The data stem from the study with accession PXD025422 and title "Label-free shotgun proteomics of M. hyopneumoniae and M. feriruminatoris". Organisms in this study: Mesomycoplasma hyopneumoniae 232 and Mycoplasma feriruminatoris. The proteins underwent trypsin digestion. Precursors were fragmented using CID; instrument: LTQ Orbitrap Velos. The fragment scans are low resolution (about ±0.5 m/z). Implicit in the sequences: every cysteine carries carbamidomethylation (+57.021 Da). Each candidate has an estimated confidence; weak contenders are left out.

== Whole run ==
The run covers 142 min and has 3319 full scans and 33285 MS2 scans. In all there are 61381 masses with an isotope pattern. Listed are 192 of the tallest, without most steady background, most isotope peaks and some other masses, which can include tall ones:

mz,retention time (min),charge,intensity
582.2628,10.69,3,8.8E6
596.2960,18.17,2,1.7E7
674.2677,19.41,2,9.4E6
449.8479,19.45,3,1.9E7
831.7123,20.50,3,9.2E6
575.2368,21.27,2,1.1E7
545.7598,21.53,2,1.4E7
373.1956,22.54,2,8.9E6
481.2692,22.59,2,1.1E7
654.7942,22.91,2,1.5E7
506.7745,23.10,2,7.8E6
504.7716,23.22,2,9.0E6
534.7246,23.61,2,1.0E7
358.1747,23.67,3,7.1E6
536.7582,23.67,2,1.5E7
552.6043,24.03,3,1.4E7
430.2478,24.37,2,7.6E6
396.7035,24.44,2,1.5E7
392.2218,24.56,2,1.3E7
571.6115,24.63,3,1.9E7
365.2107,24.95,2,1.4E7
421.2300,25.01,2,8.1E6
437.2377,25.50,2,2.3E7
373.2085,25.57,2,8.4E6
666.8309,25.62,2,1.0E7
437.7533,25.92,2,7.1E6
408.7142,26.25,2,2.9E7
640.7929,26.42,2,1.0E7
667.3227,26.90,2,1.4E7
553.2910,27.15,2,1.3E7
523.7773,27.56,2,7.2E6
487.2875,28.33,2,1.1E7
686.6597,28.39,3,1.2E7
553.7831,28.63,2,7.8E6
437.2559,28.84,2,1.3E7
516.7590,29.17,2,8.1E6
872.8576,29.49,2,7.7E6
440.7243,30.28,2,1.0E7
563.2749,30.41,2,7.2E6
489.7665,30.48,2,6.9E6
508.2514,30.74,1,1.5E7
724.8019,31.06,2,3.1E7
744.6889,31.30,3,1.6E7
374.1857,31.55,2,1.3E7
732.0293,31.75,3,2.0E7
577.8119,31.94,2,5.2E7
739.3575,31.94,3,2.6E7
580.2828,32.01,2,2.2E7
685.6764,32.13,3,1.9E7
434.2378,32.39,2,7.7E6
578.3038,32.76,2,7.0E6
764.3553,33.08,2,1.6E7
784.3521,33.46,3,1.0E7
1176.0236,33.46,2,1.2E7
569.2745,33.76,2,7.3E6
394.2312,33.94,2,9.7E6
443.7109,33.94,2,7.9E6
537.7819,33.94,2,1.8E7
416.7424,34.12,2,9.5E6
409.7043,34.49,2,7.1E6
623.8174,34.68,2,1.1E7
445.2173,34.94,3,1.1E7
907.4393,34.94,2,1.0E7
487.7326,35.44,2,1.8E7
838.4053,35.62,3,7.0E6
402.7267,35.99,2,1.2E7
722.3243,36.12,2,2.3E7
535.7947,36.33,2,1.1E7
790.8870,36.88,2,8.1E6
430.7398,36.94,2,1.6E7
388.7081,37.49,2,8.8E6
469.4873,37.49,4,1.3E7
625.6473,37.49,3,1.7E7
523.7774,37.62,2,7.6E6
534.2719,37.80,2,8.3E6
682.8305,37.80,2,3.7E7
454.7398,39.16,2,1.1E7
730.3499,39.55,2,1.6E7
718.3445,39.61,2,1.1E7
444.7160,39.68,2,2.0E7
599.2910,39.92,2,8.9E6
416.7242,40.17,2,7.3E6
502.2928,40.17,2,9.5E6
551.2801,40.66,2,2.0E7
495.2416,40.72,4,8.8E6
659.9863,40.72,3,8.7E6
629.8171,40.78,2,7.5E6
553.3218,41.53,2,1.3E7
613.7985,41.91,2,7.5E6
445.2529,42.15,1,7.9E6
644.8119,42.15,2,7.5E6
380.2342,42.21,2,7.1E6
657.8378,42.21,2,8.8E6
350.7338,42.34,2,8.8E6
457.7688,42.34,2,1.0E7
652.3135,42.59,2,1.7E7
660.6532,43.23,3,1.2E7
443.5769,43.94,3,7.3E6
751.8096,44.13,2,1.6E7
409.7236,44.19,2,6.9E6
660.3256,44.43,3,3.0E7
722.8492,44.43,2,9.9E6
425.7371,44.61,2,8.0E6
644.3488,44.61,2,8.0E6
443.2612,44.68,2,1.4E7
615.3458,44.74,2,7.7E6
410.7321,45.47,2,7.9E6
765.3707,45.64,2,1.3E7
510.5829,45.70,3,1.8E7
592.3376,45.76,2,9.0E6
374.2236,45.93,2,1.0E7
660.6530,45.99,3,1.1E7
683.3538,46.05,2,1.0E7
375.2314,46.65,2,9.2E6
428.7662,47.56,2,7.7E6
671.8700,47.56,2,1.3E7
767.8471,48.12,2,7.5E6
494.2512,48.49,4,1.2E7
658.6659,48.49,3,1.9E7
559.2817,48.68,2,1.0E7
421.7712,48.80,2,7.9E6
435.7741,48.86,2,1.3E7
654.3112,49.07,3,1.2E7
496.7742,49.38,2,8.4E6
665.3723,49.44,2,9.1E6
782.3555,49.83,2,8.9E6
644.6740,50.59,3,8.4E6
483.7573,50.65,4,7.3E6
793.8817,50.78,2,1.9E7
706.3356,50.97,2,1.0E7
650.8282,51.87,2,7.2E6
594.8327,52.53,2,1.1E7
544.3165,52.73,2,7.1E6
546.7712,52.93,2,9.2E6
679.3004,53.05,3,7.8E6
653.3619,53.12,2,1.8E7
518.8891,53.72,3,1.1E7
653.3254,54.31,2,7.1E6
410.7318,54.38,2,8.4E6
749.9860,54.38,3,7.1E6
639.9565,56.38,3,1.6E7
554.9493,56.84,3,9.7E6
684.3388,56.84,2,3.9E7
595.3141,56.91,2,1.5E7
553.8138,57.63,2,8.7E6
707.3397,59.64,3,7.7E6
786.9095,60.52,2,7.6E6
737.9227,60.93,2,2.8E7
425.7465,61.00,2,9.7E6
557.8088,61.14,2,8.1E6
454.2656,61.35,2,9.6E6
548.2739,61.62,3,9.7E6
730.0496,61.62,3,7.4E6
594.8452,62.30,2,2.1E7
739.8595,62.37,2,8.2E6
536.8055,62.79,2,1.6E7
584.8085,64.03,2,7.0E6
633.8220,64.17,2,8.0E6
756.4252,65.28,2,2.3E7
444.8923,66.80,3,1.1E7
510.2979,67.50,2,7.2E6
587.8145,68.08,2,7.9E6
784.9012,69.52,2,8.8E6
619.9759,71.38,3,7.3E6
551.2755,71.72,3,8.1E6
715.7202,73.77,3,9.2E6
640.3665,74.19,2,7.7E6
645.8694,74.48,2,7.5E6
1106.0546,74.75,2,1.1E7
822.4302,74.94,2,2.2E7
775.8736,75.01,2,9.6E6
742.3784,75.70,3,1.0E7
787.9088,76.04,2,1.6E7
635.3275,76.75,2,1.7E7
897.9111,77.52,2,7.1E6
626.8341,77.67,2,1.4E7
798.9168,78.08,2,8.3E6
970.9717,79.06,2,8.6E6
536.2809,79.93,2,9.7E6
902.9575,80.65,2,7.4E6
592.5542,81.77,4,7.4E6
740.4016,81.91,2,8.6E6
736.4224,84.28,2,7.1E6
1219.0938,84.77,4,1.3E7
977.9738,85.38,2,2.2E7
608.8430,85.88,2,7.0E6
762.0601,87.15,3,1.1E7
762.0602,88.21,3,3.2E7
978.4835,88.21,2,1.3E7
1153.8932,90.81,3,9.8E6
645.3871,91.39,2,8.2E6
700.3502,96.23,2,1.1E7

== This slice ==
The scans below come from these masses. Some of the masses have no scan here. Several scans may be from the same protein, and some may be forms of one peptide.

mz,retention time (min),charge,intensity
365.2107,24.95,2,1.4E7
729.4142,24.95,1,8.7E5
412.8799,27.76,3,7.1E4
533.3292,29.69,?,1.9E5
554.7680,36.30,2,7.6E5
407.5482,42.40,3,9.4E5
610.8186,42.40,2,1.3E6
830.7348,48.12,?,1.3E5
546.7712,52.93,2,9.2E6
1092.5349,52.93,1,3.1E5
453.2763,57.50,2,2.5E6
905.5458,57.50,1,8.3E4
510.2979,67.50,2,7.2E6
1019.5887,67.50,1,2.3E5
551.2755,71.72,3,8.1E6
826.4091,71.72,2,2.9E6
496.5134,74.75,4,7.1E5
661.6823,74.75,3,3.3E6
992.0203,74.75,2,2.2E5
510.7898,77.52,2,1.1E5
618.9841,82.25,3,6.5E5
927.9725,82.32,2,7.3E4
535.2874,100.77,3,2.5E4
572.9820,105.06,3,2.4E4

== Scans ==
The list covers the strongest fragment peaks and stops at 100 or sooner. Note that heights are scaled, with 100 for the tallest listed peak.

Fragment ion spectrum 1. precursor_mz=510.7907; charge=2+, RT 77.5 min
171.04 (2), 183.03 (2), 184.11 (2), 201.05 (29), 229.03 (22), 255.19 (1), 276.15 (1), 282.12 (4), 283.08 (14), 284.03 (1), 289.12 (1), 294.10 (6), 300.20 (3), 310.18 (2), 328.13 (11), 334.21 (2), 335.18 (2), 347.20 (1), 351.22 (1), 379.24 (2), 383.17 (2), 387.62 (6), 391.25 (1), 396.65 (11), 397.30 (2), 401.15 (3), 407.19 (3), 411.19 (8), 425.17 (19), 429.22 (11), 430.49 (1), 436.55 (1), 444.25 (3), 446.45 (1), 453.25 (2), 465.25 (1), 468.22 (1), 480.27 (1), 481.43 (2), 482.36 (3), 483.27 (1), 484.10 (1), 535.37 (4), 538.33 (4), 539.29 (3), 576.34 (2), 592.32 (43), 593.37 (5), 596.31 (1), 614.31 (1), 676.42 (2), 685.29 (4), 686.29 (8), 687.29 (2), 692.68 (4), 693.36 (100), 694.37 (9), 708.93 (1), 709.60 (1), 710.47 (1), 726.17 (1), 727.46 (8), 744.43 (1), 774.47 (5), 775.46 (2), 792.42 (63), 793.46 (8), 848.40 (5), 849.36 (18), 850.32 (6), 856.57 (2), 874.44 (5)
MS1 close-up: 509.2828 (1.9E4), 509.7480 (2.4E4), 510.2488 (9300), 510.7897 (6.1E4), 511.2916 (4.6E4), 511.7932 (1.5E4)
Rank 1: N[Deamidated]LVTGQIFK, 99%
Peak labels: y6+ = 693.36, y7+ = 792.42, y5+ = 592.32, a2+ = 201.05, b2+ = 229.03, b4+ = 429.22, y7++ = 396.65, b3+ = 328.13, y6+ M+1 = 694.37, y7+ M+1 = 793.46, b7+ = 727.46, b4-H2O+ = 411.19, y2+ = 294.10, b8+ = 874.44, y5+ M+1 = 593.37, y7-H2O+ = 774.47, y4+ = 535.37, y3+ = 407.19, a3+ = 300.20, y8++ = 453.25, b3-H2O+ = 310.18, y7-H2O+ M+1 = 775.46

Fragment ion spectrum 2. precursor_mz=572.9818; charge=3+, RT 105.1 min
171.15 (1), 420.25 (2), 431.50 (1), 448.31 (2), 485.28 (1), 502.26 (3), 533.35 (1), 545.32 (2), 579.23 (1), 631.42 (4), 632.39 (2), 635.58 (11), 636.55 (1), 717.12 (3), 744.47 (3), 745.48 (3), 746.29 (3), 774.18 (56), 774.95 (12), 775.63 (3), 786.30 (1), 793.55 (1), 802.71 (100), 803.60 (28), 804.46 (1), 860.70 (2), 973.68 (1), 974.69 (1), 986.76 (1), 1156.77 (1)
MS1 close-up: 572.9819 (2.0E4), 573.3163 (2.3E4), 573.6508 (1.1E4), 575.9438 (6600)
Rank 1: IGGGYIGIELLEAFHK, 99%
Peak labels: y15++ = 802.71, y14++ = 774.18, y11++ = 635.58, y5+ = 631.42, y12++ = 717.12, y6+ = 744.47, y4+ = 502.26, b5+ = 448.31, y10+ = 1156.77, b10+ = 973.68

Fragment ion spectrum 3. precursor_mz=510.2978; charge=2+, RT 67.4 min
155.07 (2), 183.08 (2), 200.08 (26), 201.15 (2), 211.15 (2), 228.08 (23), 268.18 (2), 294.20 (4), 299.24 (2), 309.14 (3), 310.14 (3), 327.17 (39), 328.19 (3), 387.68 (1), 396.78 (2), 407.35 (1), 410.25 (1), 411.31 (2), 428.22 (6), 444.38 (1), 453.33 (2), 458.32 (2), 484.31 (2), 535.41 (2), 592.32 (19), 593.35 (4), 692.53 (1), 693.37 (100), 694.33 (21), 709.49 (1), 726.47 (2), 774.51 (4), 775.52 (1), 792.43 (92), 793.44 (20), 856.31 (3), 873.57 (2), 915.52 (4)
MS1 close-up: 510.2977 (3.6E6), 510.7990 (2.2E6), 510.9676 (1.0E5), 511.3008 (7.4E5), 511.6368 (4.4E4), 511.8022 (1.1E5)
Relative to scan 1, this peptide measures about 0.99 Da lighter. Recurring here: that scan's y2+, y5+, y6+, y7+ and y8++.
Rank 1: NLVTGQIFK, 99%
Peak labels: y6+ = 693.37, y7+ = 792.43, b3+ = 327.17, a2+ = 200.08, b2+ = 228.08, y6+ M+1 = 694.33, y7+ M+1 = 793.44, y5+ = 592.32, b4+ = 428.22, y7-H2O+ = 774.51, y5+ M+1 = 593.35, y2+ = 294.20, b3-H2O+ = 309.14, b8-NH3+ = 856.31, b7+ = 726.47, b2-NH3+ = 211.15, b8+ = 873.57, y4++ = 268.18, y8++ = 453.33, b4-H2O+ = 410.25, y7-H2O+ M+1 = 775.52

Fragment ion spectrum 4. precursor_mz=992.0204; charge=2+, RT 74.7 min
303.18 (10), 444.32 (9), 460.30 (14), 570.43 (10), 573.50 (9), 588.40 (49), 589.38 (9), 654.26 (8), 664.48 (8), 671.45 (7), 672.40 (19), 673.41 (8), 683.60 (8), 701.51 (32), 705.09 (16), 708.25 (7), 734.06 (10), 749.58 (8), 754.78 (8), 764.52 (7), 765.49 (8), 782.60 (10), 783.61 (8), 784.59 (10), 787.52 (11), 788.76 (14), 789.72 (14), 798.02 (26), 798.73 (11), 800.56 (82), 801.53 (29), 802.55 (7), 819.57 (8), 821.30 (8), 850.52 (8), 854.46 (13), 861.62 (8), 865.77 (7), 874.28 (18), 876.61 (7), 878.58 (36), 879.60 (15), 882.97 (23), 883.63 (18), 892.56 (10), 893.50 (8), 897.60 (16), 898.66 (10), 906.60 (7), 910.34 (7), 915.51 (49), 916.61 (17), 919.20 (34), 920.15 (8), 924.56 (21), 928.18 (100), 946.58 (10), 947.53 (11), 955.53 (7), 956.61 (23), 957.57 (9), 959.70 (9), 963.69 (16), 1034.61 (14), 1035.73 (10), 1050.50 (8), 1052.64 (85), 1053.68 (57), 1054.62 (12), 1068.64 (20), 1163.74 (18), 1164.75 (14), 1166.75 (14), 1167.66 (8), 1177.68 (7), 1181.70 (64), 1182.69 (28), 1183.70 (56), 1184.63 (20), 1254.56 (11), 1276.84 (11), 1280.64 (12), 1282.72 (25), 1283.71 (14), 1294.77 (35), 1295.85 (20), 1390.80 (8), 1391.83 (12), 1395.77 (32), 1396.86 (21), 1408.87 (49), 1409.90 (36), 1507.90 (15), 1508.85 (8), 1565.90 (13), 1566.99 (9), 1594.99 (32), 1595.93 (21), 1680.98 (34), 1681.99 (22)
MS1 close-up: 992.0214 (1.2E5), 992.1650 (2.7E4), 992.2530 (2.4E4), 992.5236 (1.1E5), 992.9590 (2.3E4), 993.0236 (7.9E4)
Rank 1: SMGISVNLEHDVIGIDRK, 99%
Peak labels: y9+ = 1052.64, y7+ = 800.56, y10+ = 1181.70, y9+ M+1 = 1053.68, b11+ = 1183.70, y5+ = 588.40, y12+ = 1408.87, y8+ = 915.51, y12+ M+1 = 1409.90, y11+ = 1294.77, b16+ = 1680.98, b17++ = 919.20, b13+ = 1395.77, y6+ = 701.51, y14+ = 1594.99, y7+ M+1 = 801.53, y10+ M+1 = 1182.69, y14++ = 798.02, b12+ = 1282.72, y16++ = 882.97, b16+ M+1 = 1681.99, y14+ M+1 = 1595.93, b13+ M+1 = 1396.86, b11+ M+1 = 1184.63, y11+ M+1 = 1295.85, b10+ = 1068.64, b7-NH3+ = 672.40, y8+ M+1 = 916.61, y12++ = 705.09, y8-H2O+ = 897.60, y13+ = 1507.90, b12+ M+1 = 1283.71, y9-H2O+ = 1034.61, b15+ = 1565.90, y15++ = 854.46, y12-NH3+ = 1391.83, y5-H2O+ = 570.43, y9-H2O+ M+1 = 1035.73, y7-H2O+ = 782.60, y8-H2O+ M+1 = 898.66, y2+ = 303.18, b15+ M+1 = 1566.99, y5+ M+1 = 589.38, y13+ M+1 = 1508.85, b7-NH3+ M+1 = 673.41, y13++ = 754.78, y12-H2O+ = 1390.80, b10-H2O+ = 1050.50, b7-H2O+ = 671.45

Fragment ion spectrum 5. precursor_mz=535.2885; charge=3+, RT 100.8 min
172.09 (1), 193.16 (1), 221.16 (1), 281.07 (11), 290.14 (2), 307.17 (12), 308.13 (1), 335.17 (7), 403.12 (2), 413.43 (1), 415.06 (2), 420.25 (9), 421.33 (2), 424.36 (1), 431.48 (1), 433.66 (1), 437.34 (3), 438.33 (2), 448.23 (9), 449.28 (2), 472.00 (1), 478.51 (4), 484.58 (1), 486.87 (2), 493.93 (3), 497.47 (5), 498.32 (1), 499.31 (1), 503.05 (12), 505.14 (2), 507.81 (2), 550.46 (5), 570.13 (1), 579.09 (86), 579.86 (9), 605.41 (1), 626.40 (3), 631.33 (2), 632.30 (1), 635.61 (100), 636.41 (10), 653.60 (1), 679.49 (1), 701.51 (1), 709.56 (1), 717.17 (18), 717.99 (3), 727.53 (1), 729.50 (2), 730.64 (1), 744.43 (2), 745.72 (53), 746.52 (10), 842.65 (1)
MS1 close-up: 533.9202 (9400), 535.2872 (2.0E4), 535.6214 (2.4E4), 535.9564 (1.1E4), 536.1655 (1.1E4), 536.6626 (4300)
Compared with scan 2, the neutral mass is about 113.08 Da lighter. The peaks in common include scan 2's y5+, y11++ and y12++. Moved by the same mass, divided by the ion's charge: that scan's b5+ to 335.17 (b4+ here), y15++ to 745.72 (y13++ here).
Rank 1: GGGYIGIELLEAFHK, 99%
Peak labels: y11++ = 635.61, y10++ = 579.09, y13++ = 745.72, y12++ = 717.17, a4+ = 307.17, b5+ = 448.23, a5+ or y7-H2O++ = 420.25, b4+ = 335.17, y9++ = 550.46, y13+++ = 497.47, y8++ = 493.93, y11-H2O++ = 626.40, y5+ = 631.33, b5+ M+1 = 449.28

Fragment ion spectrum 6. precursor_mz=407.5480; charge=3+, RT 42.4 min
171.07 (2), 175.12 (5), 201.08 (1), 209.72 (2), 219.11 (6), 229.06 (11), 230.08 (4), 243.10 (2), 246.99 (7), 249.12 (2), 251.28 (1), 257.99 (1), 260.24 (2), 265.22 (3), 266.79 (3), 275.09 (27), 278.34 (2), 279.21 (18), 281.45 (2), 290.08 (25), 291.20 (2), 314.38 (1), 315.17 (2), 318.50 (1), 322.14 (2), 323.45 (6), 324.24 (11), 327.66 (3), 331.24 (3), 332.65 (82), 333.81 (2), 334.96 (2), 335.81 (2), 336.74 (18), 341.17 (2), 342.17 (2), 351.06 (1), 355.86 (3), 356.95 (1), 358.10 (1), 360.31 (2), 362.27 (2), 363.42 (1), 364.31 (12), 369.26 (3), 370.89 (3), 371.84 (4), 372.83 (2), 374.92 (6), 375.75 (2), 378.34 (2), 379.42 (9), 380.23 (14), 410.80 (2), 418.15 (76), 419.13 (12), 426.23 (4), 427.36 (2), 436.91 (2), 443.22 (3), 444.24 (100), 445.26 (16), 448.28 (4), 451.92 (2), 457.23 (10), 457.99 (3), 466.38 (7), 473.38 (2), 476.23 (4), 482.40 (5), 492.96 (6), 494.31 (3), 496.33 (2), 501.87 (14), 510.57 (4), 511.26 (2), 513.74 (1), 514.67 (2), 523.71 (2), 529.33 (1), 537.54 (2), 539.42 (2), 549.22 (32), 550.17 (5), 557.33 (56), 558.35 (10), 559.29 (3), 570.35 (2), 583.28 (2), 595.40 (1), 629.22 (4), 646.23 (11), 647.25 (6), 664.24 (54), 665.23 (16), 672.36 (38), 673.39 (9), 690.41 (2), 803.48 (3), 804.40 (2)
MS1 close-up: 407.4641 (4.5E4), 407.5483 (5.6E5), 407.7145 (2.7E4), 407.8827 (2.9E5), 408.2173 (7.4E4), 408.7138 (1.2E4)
Rank 1: KTTLIDMQDR, 99%
Peak labels: b4+ = 444.24, y5++ = 332.65, y3+ = 418.15, b5+ = 557.33, y5+ = 664.24, b6+ = 672.36, y4+ = 549.22, y4++ = 275.09, y2+ = 290.08, b6++ = 336.74, b5++ = 279.21, y5+ M+1 = 665.23, b4+ M+1 = 445.26, y6-H2O++ = 380.23, y3+ M+1 = 419.13, y5-H2O+ = 646.23, b5+ M+1 = 558.35, b8-H2O++ = 457.23, b6+ M+1 = 673.39, y4+ M+1 = 550.17, y1+ = 175.12, b4-H2O+ = 426.23, b7+ = 803.48, b3+ = 331.24, b9++ = 523.71, b7+ M+1 = 804.40

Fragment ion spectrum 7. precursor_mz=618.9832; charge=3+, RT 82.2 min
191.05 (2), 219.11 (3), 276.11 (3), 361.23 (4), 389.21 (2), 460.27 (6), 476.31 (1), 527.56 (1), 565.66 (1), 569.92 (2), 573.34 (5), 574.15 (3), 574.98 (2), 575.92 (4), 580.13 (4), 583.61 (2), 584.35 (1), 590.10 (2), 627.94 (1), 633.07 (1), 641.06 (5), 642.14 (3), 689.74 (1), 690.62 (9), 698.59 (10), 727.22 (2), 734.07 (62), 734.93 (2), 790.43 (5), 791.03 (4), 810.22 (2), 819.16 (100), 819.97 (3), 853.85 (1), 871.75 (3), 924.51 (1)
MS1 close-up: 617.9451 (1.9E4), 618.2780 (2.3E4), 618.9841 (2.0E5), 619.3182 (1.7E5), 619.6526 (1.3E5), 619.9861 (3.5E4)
Relative to scan 4, the neutral mass is about 128.10 Da lighter. Moved by the same mass, divided by the ion's charge: scan 4's y5+ to 460.27 (y4+ here), y6+ to 573.34 (y5+ here), y9+ to 924.51 (y8+ here), y12++ to 641.06 (y11++ here), y13++ to 690.62 (y12++ here).
Rank 1: SMGISVNLEHDVIGIDR, 99%
Peak labels: y15++ = 819.16, y13++ = 734.07, b13++ = 698.59, y12++ = 690.62, y4+ = 460.27, y5+ = 573.34, y11++ = 641.06, y14++ = 790.43, a4+ = 361.23, b3+ = 276.11, b2+ = 219.11, a2+ = 191.05, b4+ = 389.21, y8+ = 924.51

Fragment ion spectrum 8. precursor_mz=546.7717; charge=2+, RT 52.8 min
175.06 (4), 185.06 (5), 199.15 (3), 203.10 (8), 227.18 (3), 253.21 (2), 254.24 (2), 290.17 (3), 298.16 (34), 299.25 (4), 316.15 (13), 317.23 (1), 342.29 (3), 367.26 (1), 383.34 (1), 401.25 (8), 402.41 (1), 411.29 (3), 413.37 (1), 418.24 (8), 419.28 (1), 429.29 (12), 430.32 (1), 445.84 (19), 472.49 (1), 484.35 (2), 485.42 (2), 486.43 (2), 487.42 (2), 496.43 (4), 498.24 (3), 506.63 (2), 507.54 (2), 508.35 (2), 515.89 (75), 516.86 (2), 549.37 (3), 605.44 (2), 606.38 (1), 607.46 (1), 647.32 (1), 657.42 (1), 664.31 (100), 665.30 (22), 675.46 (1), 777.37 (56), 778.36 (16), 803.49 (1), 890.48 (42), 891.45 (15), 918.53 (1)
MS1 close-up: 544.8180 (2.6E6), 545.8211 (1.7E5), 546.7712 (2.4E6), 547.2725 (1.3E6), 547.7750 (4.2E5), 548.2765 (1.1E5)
Against scan 6, the neutral mass is about 128.09 Da lighter. Shared peaks include scan 6's y2+, y3+, y4+ and y5+. Moved by the same mass: scan 6's b3+ to 203.10 (b2+ here), b4+ to 316.15 (b3+ here), b5+ to 429.29 (b4+ here).
Rank 1: TTLIDMQDR, 99%
Peak labels: y5+ = 664.31, y6+ = 777.37, y7+ = 890.48, b3-H2O+ = 298.16, y5+ M+1 = 665.30, y7++ = 445.84, y6+ M+1 = 778.36, y7+ M+1 = 891.45, b3+ = 316.15, b4+ = 429.29, y3-NH3+ or a4+ = 401.25, y3+ = 418.24, b2+ = 203.10, b2-H2O+ = 185.06, y8++ = 496.43, y4+ = 549.37, y2+ = 290.17, b4-H2O+ = 411.29, y8-H2O++ = 487.42, y3+ M+1 = 419.28, b4+ M+1 = 430.32

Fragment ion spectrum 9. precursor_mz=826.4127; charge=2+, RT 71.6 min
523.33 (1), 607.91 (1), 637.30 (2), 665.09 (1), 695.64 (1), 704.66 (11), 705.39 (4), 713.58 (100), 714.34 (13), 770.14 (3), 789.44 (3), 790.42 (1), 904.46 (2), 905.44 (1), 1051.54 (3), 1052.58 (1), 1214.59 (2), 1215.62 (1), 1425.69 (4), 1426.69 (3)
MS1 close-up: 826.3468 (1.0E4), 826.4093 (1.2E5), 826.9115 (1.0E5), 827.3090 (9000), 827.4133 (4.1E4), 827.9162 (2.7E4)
Rank 1: IIPNYFDHEFTQK, 99%
Peak labels: y11++ = 713.58, y11-H2O++ = 704.66, y11+ = 1425.69, y11+ M+1 = 1426.69, y6+ = 789.44, y12++ = 770.14, y8+ = 1051.54, y8+ M+1 = 1052.58, y4+ = 523.33, y6+ M+1 = 790.42

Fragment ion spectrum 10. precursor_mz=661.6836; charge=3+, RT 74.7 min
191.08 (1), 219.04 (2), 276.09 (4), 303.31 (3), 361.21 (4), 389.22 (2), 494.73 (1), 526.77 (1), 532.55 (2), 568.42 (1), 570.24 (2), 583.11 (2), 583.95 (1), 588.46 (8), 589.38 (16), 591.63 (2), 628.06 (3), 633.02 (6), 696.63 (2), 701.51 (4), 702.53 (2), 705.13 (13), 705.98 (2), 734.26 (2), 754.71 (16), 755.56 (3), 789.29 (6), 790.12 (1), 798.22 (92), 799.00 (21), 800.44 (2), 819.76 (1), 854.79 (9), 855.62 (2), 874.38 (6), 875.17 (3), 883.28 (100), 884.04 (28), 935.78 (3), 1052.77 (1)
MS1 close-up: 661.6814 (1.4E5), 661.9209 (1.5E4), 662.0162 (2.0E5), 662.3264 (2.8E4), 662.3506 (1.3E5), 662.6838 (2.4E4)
Same neutral mass as scan 4, in a different charge state and at about the same time. The peaks in common include that scan's y5+, y6+, y7+, y12++, y13++, y14++, y15++ and y16++.
Rank 1: SMGISVNLEHDVIGIDRK, 99%
Peak labels: y16++ = 883.28, y14++ = 798.22, y16+++ = 589.38, y13++ = 754.71, y12++ = 705.13, y15++ = 854.79, y5+ = 588.46, y6+ = 701.51, a4+ = 361.21, b3+ = 276.09, y2+ = 303.31, y7+ = 800.44, b2+ = 219.04, y10++ = 591.63, y6+ M+1 = 702.53

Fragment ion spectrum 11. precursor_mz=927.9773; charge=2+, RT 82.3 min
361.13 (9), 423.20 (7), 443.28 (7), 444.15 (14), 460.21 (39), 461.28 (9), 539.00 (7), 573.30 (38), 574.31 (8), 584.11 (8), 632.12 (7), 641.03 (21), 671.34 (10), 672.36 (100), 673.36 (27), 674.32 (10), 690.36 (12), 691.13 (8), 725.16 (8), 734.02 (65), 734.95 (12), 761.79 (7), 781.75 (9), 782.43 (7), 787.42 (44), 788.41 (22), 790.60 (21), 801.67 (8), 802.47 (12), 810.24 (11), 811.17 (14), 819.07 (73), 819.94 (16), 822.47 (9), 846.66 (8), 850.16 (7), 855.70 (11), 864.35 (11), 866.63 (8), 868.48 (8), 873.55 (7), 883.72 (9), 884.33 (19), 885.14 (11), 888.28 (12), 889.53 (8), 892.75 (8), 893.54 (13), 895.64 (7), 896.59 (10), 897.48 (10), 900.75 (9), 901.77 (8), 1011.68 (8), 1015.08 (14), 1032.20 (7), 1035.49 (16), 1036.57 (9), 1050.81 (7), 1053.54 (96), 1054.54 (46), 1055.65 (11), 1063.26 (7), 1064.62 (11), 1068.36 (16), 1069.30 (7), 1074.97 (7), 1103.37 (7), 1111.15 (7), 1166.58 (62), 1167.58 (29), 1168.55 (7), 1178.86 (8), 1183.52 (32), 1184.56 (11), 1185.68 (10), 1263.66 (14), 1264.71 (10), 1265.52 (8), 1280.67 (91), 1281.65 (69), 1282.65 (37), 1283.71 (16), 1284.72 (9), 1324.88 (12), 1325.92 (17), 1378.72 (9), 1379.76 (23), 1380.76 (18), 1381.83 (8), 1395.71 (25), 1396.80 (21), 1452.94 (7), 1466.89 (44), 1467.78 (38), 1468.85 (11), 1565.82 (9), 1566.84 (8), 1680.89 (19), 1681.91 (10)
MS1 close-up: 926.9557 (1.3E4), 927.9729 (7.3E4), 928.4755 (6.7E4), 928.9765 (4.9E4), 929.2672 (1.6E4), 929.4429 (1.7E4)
Same neutral mass as scan 7, at another charge and at about the same time. Recurring here: that scan's y4+, y5+, y11++, y12++, y13++, y14++ and y15++.
Rank 1: SMGISVNLEHDVIGIDR, 99%
Peak labels: y6+ = 672.36, y9+ = 1053.54, y11+ = 1280.67, y15++ = 819.07, y11+ M+1 = 1281.65, y13++ = 734.02, y10+ = 1166.58, y9+ M+1 = 1054.54, y7+ = 787.42, y13+ = 1466.89, y4+ = 460.21, y13+ M+1 = 1467.78, y5+ = 573.30, b11+ = 1183.52, y10+ M+1 = 1167.58, y6+ M+1 = 673.36, b13+ = 1395.71, y12+ = 1379.76, y7+ M+1 = 788.41, y14++ = 790.60, b13+ M+1 = 1396.80, y11++ = 641.03, b16+ = 1680.89, y12+ M+1 = 1380.76, y9-H2O+ = 1035.49, y11-NH3+ = 1263.66, y12++ = 690.36, b8+ = 802.47, b11+ M+1 = 1184.56, b16+ M+1 = 1681.91, b7-H2O+ = 671.34, y11-NH3+ M+1 = 1264.71, b13-NH3+ = 1378.72, y9-H2O+ M+1 = 1036.57, b15+ = 1565.82, a4+ = 361.13, y4+ M+1 = 461.28, b15+ M+1 = 1566.84, y5+ M+1 = 574.31, y4-NH3+ = 443.28

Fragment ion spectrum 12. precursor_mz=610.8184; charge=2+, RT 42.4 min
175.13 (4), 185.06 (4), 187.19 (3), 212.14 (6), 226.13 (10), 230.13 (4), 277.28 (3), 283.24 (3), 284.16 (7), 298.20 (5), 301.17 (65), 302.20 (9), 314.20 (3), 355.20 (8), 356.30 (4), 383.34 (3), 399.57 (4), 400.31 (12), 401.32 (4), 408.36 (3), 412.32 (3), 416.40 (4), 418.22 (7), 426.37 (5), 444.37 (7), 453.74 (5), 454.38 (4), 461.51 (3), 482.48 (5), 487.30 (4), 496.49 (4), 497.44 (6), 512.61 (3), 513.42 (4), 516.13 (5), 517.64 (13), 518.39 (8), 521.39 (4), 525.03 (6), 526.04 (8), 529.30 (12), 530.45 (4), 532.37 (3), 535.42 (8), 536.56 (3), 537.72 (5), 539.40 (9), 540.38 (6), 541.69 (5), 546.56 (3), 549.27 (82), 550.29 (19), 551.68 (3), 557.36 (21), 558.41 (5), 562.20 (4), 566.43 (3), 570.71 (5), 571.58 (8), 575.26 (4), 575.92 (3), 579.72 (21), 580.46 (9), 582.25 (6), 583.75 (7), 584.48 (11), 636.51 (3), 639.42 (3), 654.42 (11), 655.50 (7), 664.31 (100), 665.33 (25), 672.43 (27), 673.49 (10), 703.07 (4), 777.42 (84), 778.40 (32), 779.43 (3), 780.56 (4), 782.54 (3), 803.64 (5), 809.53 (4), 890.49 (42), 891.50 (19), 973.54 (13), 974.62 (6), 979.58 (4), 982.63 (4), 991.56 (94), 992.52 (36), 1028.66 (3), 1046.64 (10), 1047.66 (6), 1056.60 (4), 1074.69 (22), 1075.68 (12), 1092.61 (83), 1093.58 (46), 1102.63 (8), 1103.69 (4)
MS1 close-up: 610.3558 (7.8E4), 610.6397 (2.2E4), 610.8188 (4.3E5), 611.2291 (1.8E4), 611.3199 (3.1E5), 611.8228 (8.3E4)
Same neutral mass as scan 6, at another charge and at about the same time. The peaks in common include scan 6's b4+, b5+, b6+, y1+, y3+, y4+ and y5+.
Rank 1: KTTLIDMQDR, 99%
Peak labels: y5+ = 664.31, y8+ = 991.56, y6+ = 777.42, y9+ = 1092.61, y4+ = 549.27, y9+ M+1 = 1093.58, y7+ = 890.49, y8+ M+1 = 992.52, y6+ M+1 = 778.40, b6+ = 672.43, y5+ M+1 = 665.33, b5+ = 557.36, y4+ M+1 = 550.29, y7+ M+1 = 891.50, y8-H2O+ = 973.54, y3-H2O+ = 400.31, b6-H2O+ = 654.42, b9+ = 1046.64, b6+ M+1 = 673.49, b5-H2O+ = 539.40, y3+ = 418.22, b4+ = 444.37, b9+ M+1 = 1047.66, b2-H2O+ = 212.14, y8-H2O+ M+1 = 974.62, b5+ M+1 = 558.41, b4-H2O+ = 426.37, y3-H2O+ M+1 = 401.32, b2+ = 230.13, y1+ = 175.13, a4+ = 416.40, b3-NH3+ = 314.20

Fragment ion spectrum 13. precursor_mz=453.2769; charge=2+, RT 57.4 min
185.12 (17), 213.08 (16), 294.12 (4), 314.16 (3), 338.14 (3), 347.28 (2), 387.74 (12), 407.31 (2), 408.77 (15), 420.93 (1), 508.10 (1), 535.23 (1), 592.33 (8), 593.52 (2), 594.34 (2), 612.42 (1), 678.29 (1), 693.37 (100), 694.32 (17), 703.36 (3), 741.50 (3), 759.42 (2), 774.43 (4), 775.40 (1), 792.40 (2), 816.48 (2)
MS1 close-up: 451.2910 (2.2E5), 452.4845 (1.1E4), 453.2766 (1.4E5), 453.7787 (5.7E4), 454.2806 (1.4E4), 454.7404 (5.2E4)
Relative to scan 3, this peptide measures about 114.04 Da lighter. Recurring here: scan 3's y2+, y5+, y6+ and y7+. Moved by the same mass: scan 3's b3+ to 213.08 (b2+ here), b4+ to 314.16 (b3+ here), b7+ to 612.42 (b6+ here), b8+ to 759.42 (b7+ here).
Rank 1: LVTGQIFK, 99%
Peak labels: y6+ = 693.37, a2+ = 185.12, y6+ M+1 = 694.32, b2+ = 213.08, y7-H2O++ = 387.74, y5+ = 592.33, y7-H2O+ = 774.43, y2+ = 294.12, b7-H2O+ = 741.50, y6-H2O++ = 338.14, b3+ = 314.16, y6++ = 347.28, b6-H2O+ = 594.34, y7+ = 792.40, y5+ M+1 = 593.52, b7+ = 759.42, y3+ = 407.31, b6+ = 612.42

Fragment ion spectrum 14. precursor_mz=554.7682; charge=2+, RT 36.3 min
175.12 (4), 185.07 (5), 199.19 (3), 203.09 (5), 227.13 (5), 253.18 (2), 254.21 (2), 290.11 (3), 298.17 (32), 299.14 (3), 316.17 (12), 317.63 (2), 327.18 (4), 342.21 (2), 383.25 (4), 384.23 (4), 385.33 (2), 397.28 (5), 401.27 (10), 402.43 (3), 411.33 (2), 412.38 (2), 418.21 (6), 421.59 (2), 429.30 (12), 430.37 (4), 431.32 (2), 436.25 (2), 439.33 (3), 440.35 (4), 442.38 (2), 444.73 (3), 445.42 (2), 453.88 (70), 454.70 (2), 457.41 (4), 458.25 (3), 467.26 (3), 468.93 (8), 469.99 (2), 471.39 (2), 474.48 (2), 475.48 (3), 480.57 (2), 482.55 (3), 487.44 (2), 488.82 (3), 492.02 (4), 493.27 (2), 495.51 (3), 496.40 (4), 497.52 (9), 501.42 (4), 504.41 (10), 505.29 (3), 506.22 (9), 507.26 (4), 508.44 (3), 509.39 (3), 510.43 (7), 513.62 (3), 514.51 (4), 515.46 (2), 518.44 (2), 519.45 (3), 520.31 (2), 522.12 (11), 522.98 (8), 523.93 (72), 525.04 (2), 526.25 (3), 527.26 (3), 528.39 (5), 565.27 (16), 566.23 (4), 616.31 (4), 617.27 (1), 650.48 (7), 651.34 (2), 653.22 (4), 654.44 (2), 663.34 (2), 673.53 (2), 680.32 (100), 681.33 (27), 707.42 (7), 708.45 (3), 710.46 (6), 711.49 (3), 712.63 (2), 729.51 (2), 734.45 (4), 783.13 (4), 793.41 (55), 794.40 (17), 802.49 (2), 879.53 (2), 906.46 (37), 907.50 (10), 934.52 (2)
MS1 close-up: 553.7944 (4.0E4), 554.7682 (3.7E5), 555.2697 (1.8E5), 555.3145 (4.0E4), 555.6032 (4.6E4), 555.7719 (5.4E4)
Relative to scan 8, the neutral mass is about 15.99 Da heavier. Recurring here: scan 8's b2+, b3+, b4+, y2+ and y3+. Shifted by that mass, divided by the ion's charge: scan 8's y4+ to 565.27, y5+ to 680.32, y6+ to 793.41, y7+ to 906.46, y7++ to 453.88.
Rank 1: TTLIDM[Oxidation]QDR, 99%
Peak labels: y5+ = 680.32, y7++ = 453.88, y6+ = 793.41, y7+ = 906.46, b3-H2O+ = 298.17, y5+ M+1 = 681.33, y6+ M+1 = 794.40, y4+ = 565.27, b3+ = 316.17, b4+ = 429.30, a4+ or y3-NH3+ = 401.27, y7+ M+1 = 907.50, y8++ = 504.41, y3+ = 418.21, b2-H2O+ = 185.07, b2+ = 203.09, y4+ M+1 = 566.23, b4+ M+1 = 430.37, y2+ = 290.11, b4-H2O+ = 411.33, b7-NH3+ = 802.49, b8+ = 934.52

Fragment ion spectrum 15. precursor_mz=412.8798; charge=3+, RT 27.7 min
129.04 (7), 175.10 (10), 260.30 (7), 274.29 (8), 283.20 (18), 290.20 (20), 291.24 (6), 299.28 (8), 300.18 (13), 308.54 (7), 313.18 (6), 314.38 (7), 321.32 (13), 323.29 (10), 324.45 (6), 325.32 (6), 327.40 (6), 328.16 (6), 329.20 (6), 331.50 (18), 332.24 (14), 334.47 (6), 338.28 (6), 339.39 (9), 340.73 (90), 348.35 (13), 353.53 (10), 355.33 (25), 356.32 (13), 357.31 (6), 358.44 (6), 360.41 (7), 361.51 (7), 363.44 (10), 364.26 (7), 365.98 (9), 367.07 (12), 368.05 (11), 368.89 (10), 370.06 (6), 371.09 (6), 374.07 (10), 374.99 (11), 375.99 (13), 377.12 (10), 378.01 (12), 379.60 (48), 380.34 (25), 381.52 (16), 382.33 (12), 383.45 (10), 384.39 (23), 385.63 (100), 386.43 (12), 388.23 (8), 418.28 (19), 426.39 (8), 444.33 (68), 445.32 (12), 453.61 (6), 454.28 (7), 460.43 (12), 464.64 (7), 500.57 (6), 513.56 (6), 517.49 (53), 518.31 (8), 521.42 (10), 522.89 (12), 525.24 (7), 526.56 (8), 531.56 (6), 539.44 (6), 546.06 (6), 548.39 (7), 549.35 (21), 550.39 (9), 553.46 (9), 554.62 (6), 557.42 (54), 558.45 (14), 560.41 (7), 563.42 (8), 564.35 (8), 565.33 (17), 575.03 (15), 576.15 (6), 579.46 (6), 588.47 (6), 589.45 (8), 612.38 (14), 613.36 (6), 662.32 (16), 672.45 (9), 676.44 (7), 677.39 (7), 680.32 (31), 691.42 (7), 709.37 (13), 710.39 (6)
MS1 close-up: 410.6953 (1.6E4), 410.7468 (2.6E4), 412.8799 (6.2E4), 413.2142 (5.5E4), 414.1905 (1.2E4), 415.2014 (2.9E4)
Relative to scan 12, this peptide measures about 16.00 Da heavier. The peaks in common include scan 12's b4+, b5+, b6+, y1+ and y3+. Shifted by that mass: that scan's y4+ to 565.33, y5+ to 680.32.
Rank 1: KTTLIDM[Oxidation]QDR, 99%
Peak labels: y5++ = 340.73, b4+ = 444.33, b5+ = 557.42, y5+ = 680.32, y2+ = 290.20, y3+ = 418.28, y4+ = 565.33, b5+ M+1 = 558.45, b4+ M+1 = 445.32, y1+ = 175.10, b6+ = 672.45, b5-H2O+ = 539.44

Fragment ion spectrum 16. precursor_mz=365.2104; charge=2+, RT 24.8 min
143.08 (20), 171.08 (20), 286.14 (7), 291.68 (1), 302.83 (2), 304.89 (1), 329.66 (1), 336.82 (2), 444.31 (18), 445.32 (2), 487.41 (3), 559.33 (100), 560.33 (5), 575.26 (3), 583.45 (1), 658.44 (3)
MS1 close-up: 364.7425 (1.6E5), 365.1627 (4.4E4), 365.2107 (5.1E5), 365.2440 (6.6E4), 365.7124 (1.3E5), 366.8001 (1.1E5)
Rank 1: AVDPSIK, 95%
Peak labels: y5+ = 559.33, b2+ = 171.08, a2+ = 143.08, y4+ = 444.31, b3+ = 286.14, y5+ M+1 = 560.33, y6+ = 658.44, y4+ M+1 = 445.32

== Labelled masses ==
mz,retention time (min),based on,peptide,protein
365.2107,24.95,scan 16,AVDPSIK,nox
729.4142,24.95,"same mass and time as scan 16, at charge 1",AVDPSIK,nox
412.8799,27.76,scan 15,KTTLIDM[Oxidation]QDR,nox
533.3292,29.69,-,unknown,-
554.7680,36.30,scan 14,TTLIDM[Oxidation]QDR,nox
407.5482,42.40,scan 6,KTTLIDMQDR,nox
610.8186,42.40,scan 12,KTTLIDMQDR,nox
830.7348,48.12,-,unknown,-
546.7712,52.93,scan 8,TTLIDMQDR,nox
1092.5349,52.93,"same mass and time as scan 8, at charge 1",TTLIDMQDR,nox
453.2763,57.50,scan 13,LVTGQIFK,nox
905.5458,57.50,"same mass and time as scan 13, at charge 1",LVTGQIFK,nox
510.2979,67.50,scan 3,NLVTGQIFK,nox
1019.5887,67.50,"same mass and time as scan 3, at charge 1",NLVTGQIFK,nox
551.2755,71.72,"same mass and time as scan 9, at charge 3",IIPNYFDHEFTQK,nox
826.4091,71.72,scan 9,IIPNYFDHEFTQK,nox
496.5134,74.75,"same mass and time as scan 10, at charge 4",SMGISVNLEHDVIGIDRK,nox
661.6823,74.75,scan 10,SMGISVNLEHDVIGIDRK,nox
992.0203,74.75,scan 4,SMGISVNLEHDVIGIDRK,nox
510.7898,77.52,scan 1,N[Deamidated]LVTGQIFK,nox
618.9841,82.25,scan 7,SMGISVNLEHDVIGIDR,nox
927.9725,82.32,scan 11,SMGISVNLEHDVIGIDR,nox
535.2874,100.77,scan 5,GGGYIGIELLEAFHK,nox
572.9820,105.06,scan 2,IGGGYIGIELLEAFHK,nox

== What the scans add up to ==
- Scans 1, 2, 3, 4, 5, 6, 7, 8, 9, 10, 11, 12, 13, 14, 15 and 16: 10 peptides of NADH oxidase (NOxase) (nox, Q601A3, Mesomycoplasma hyopneumoniae). These scans cover residues 68-85, 93-101, 144-150, 155-170 and 174-196 of its 460 residues.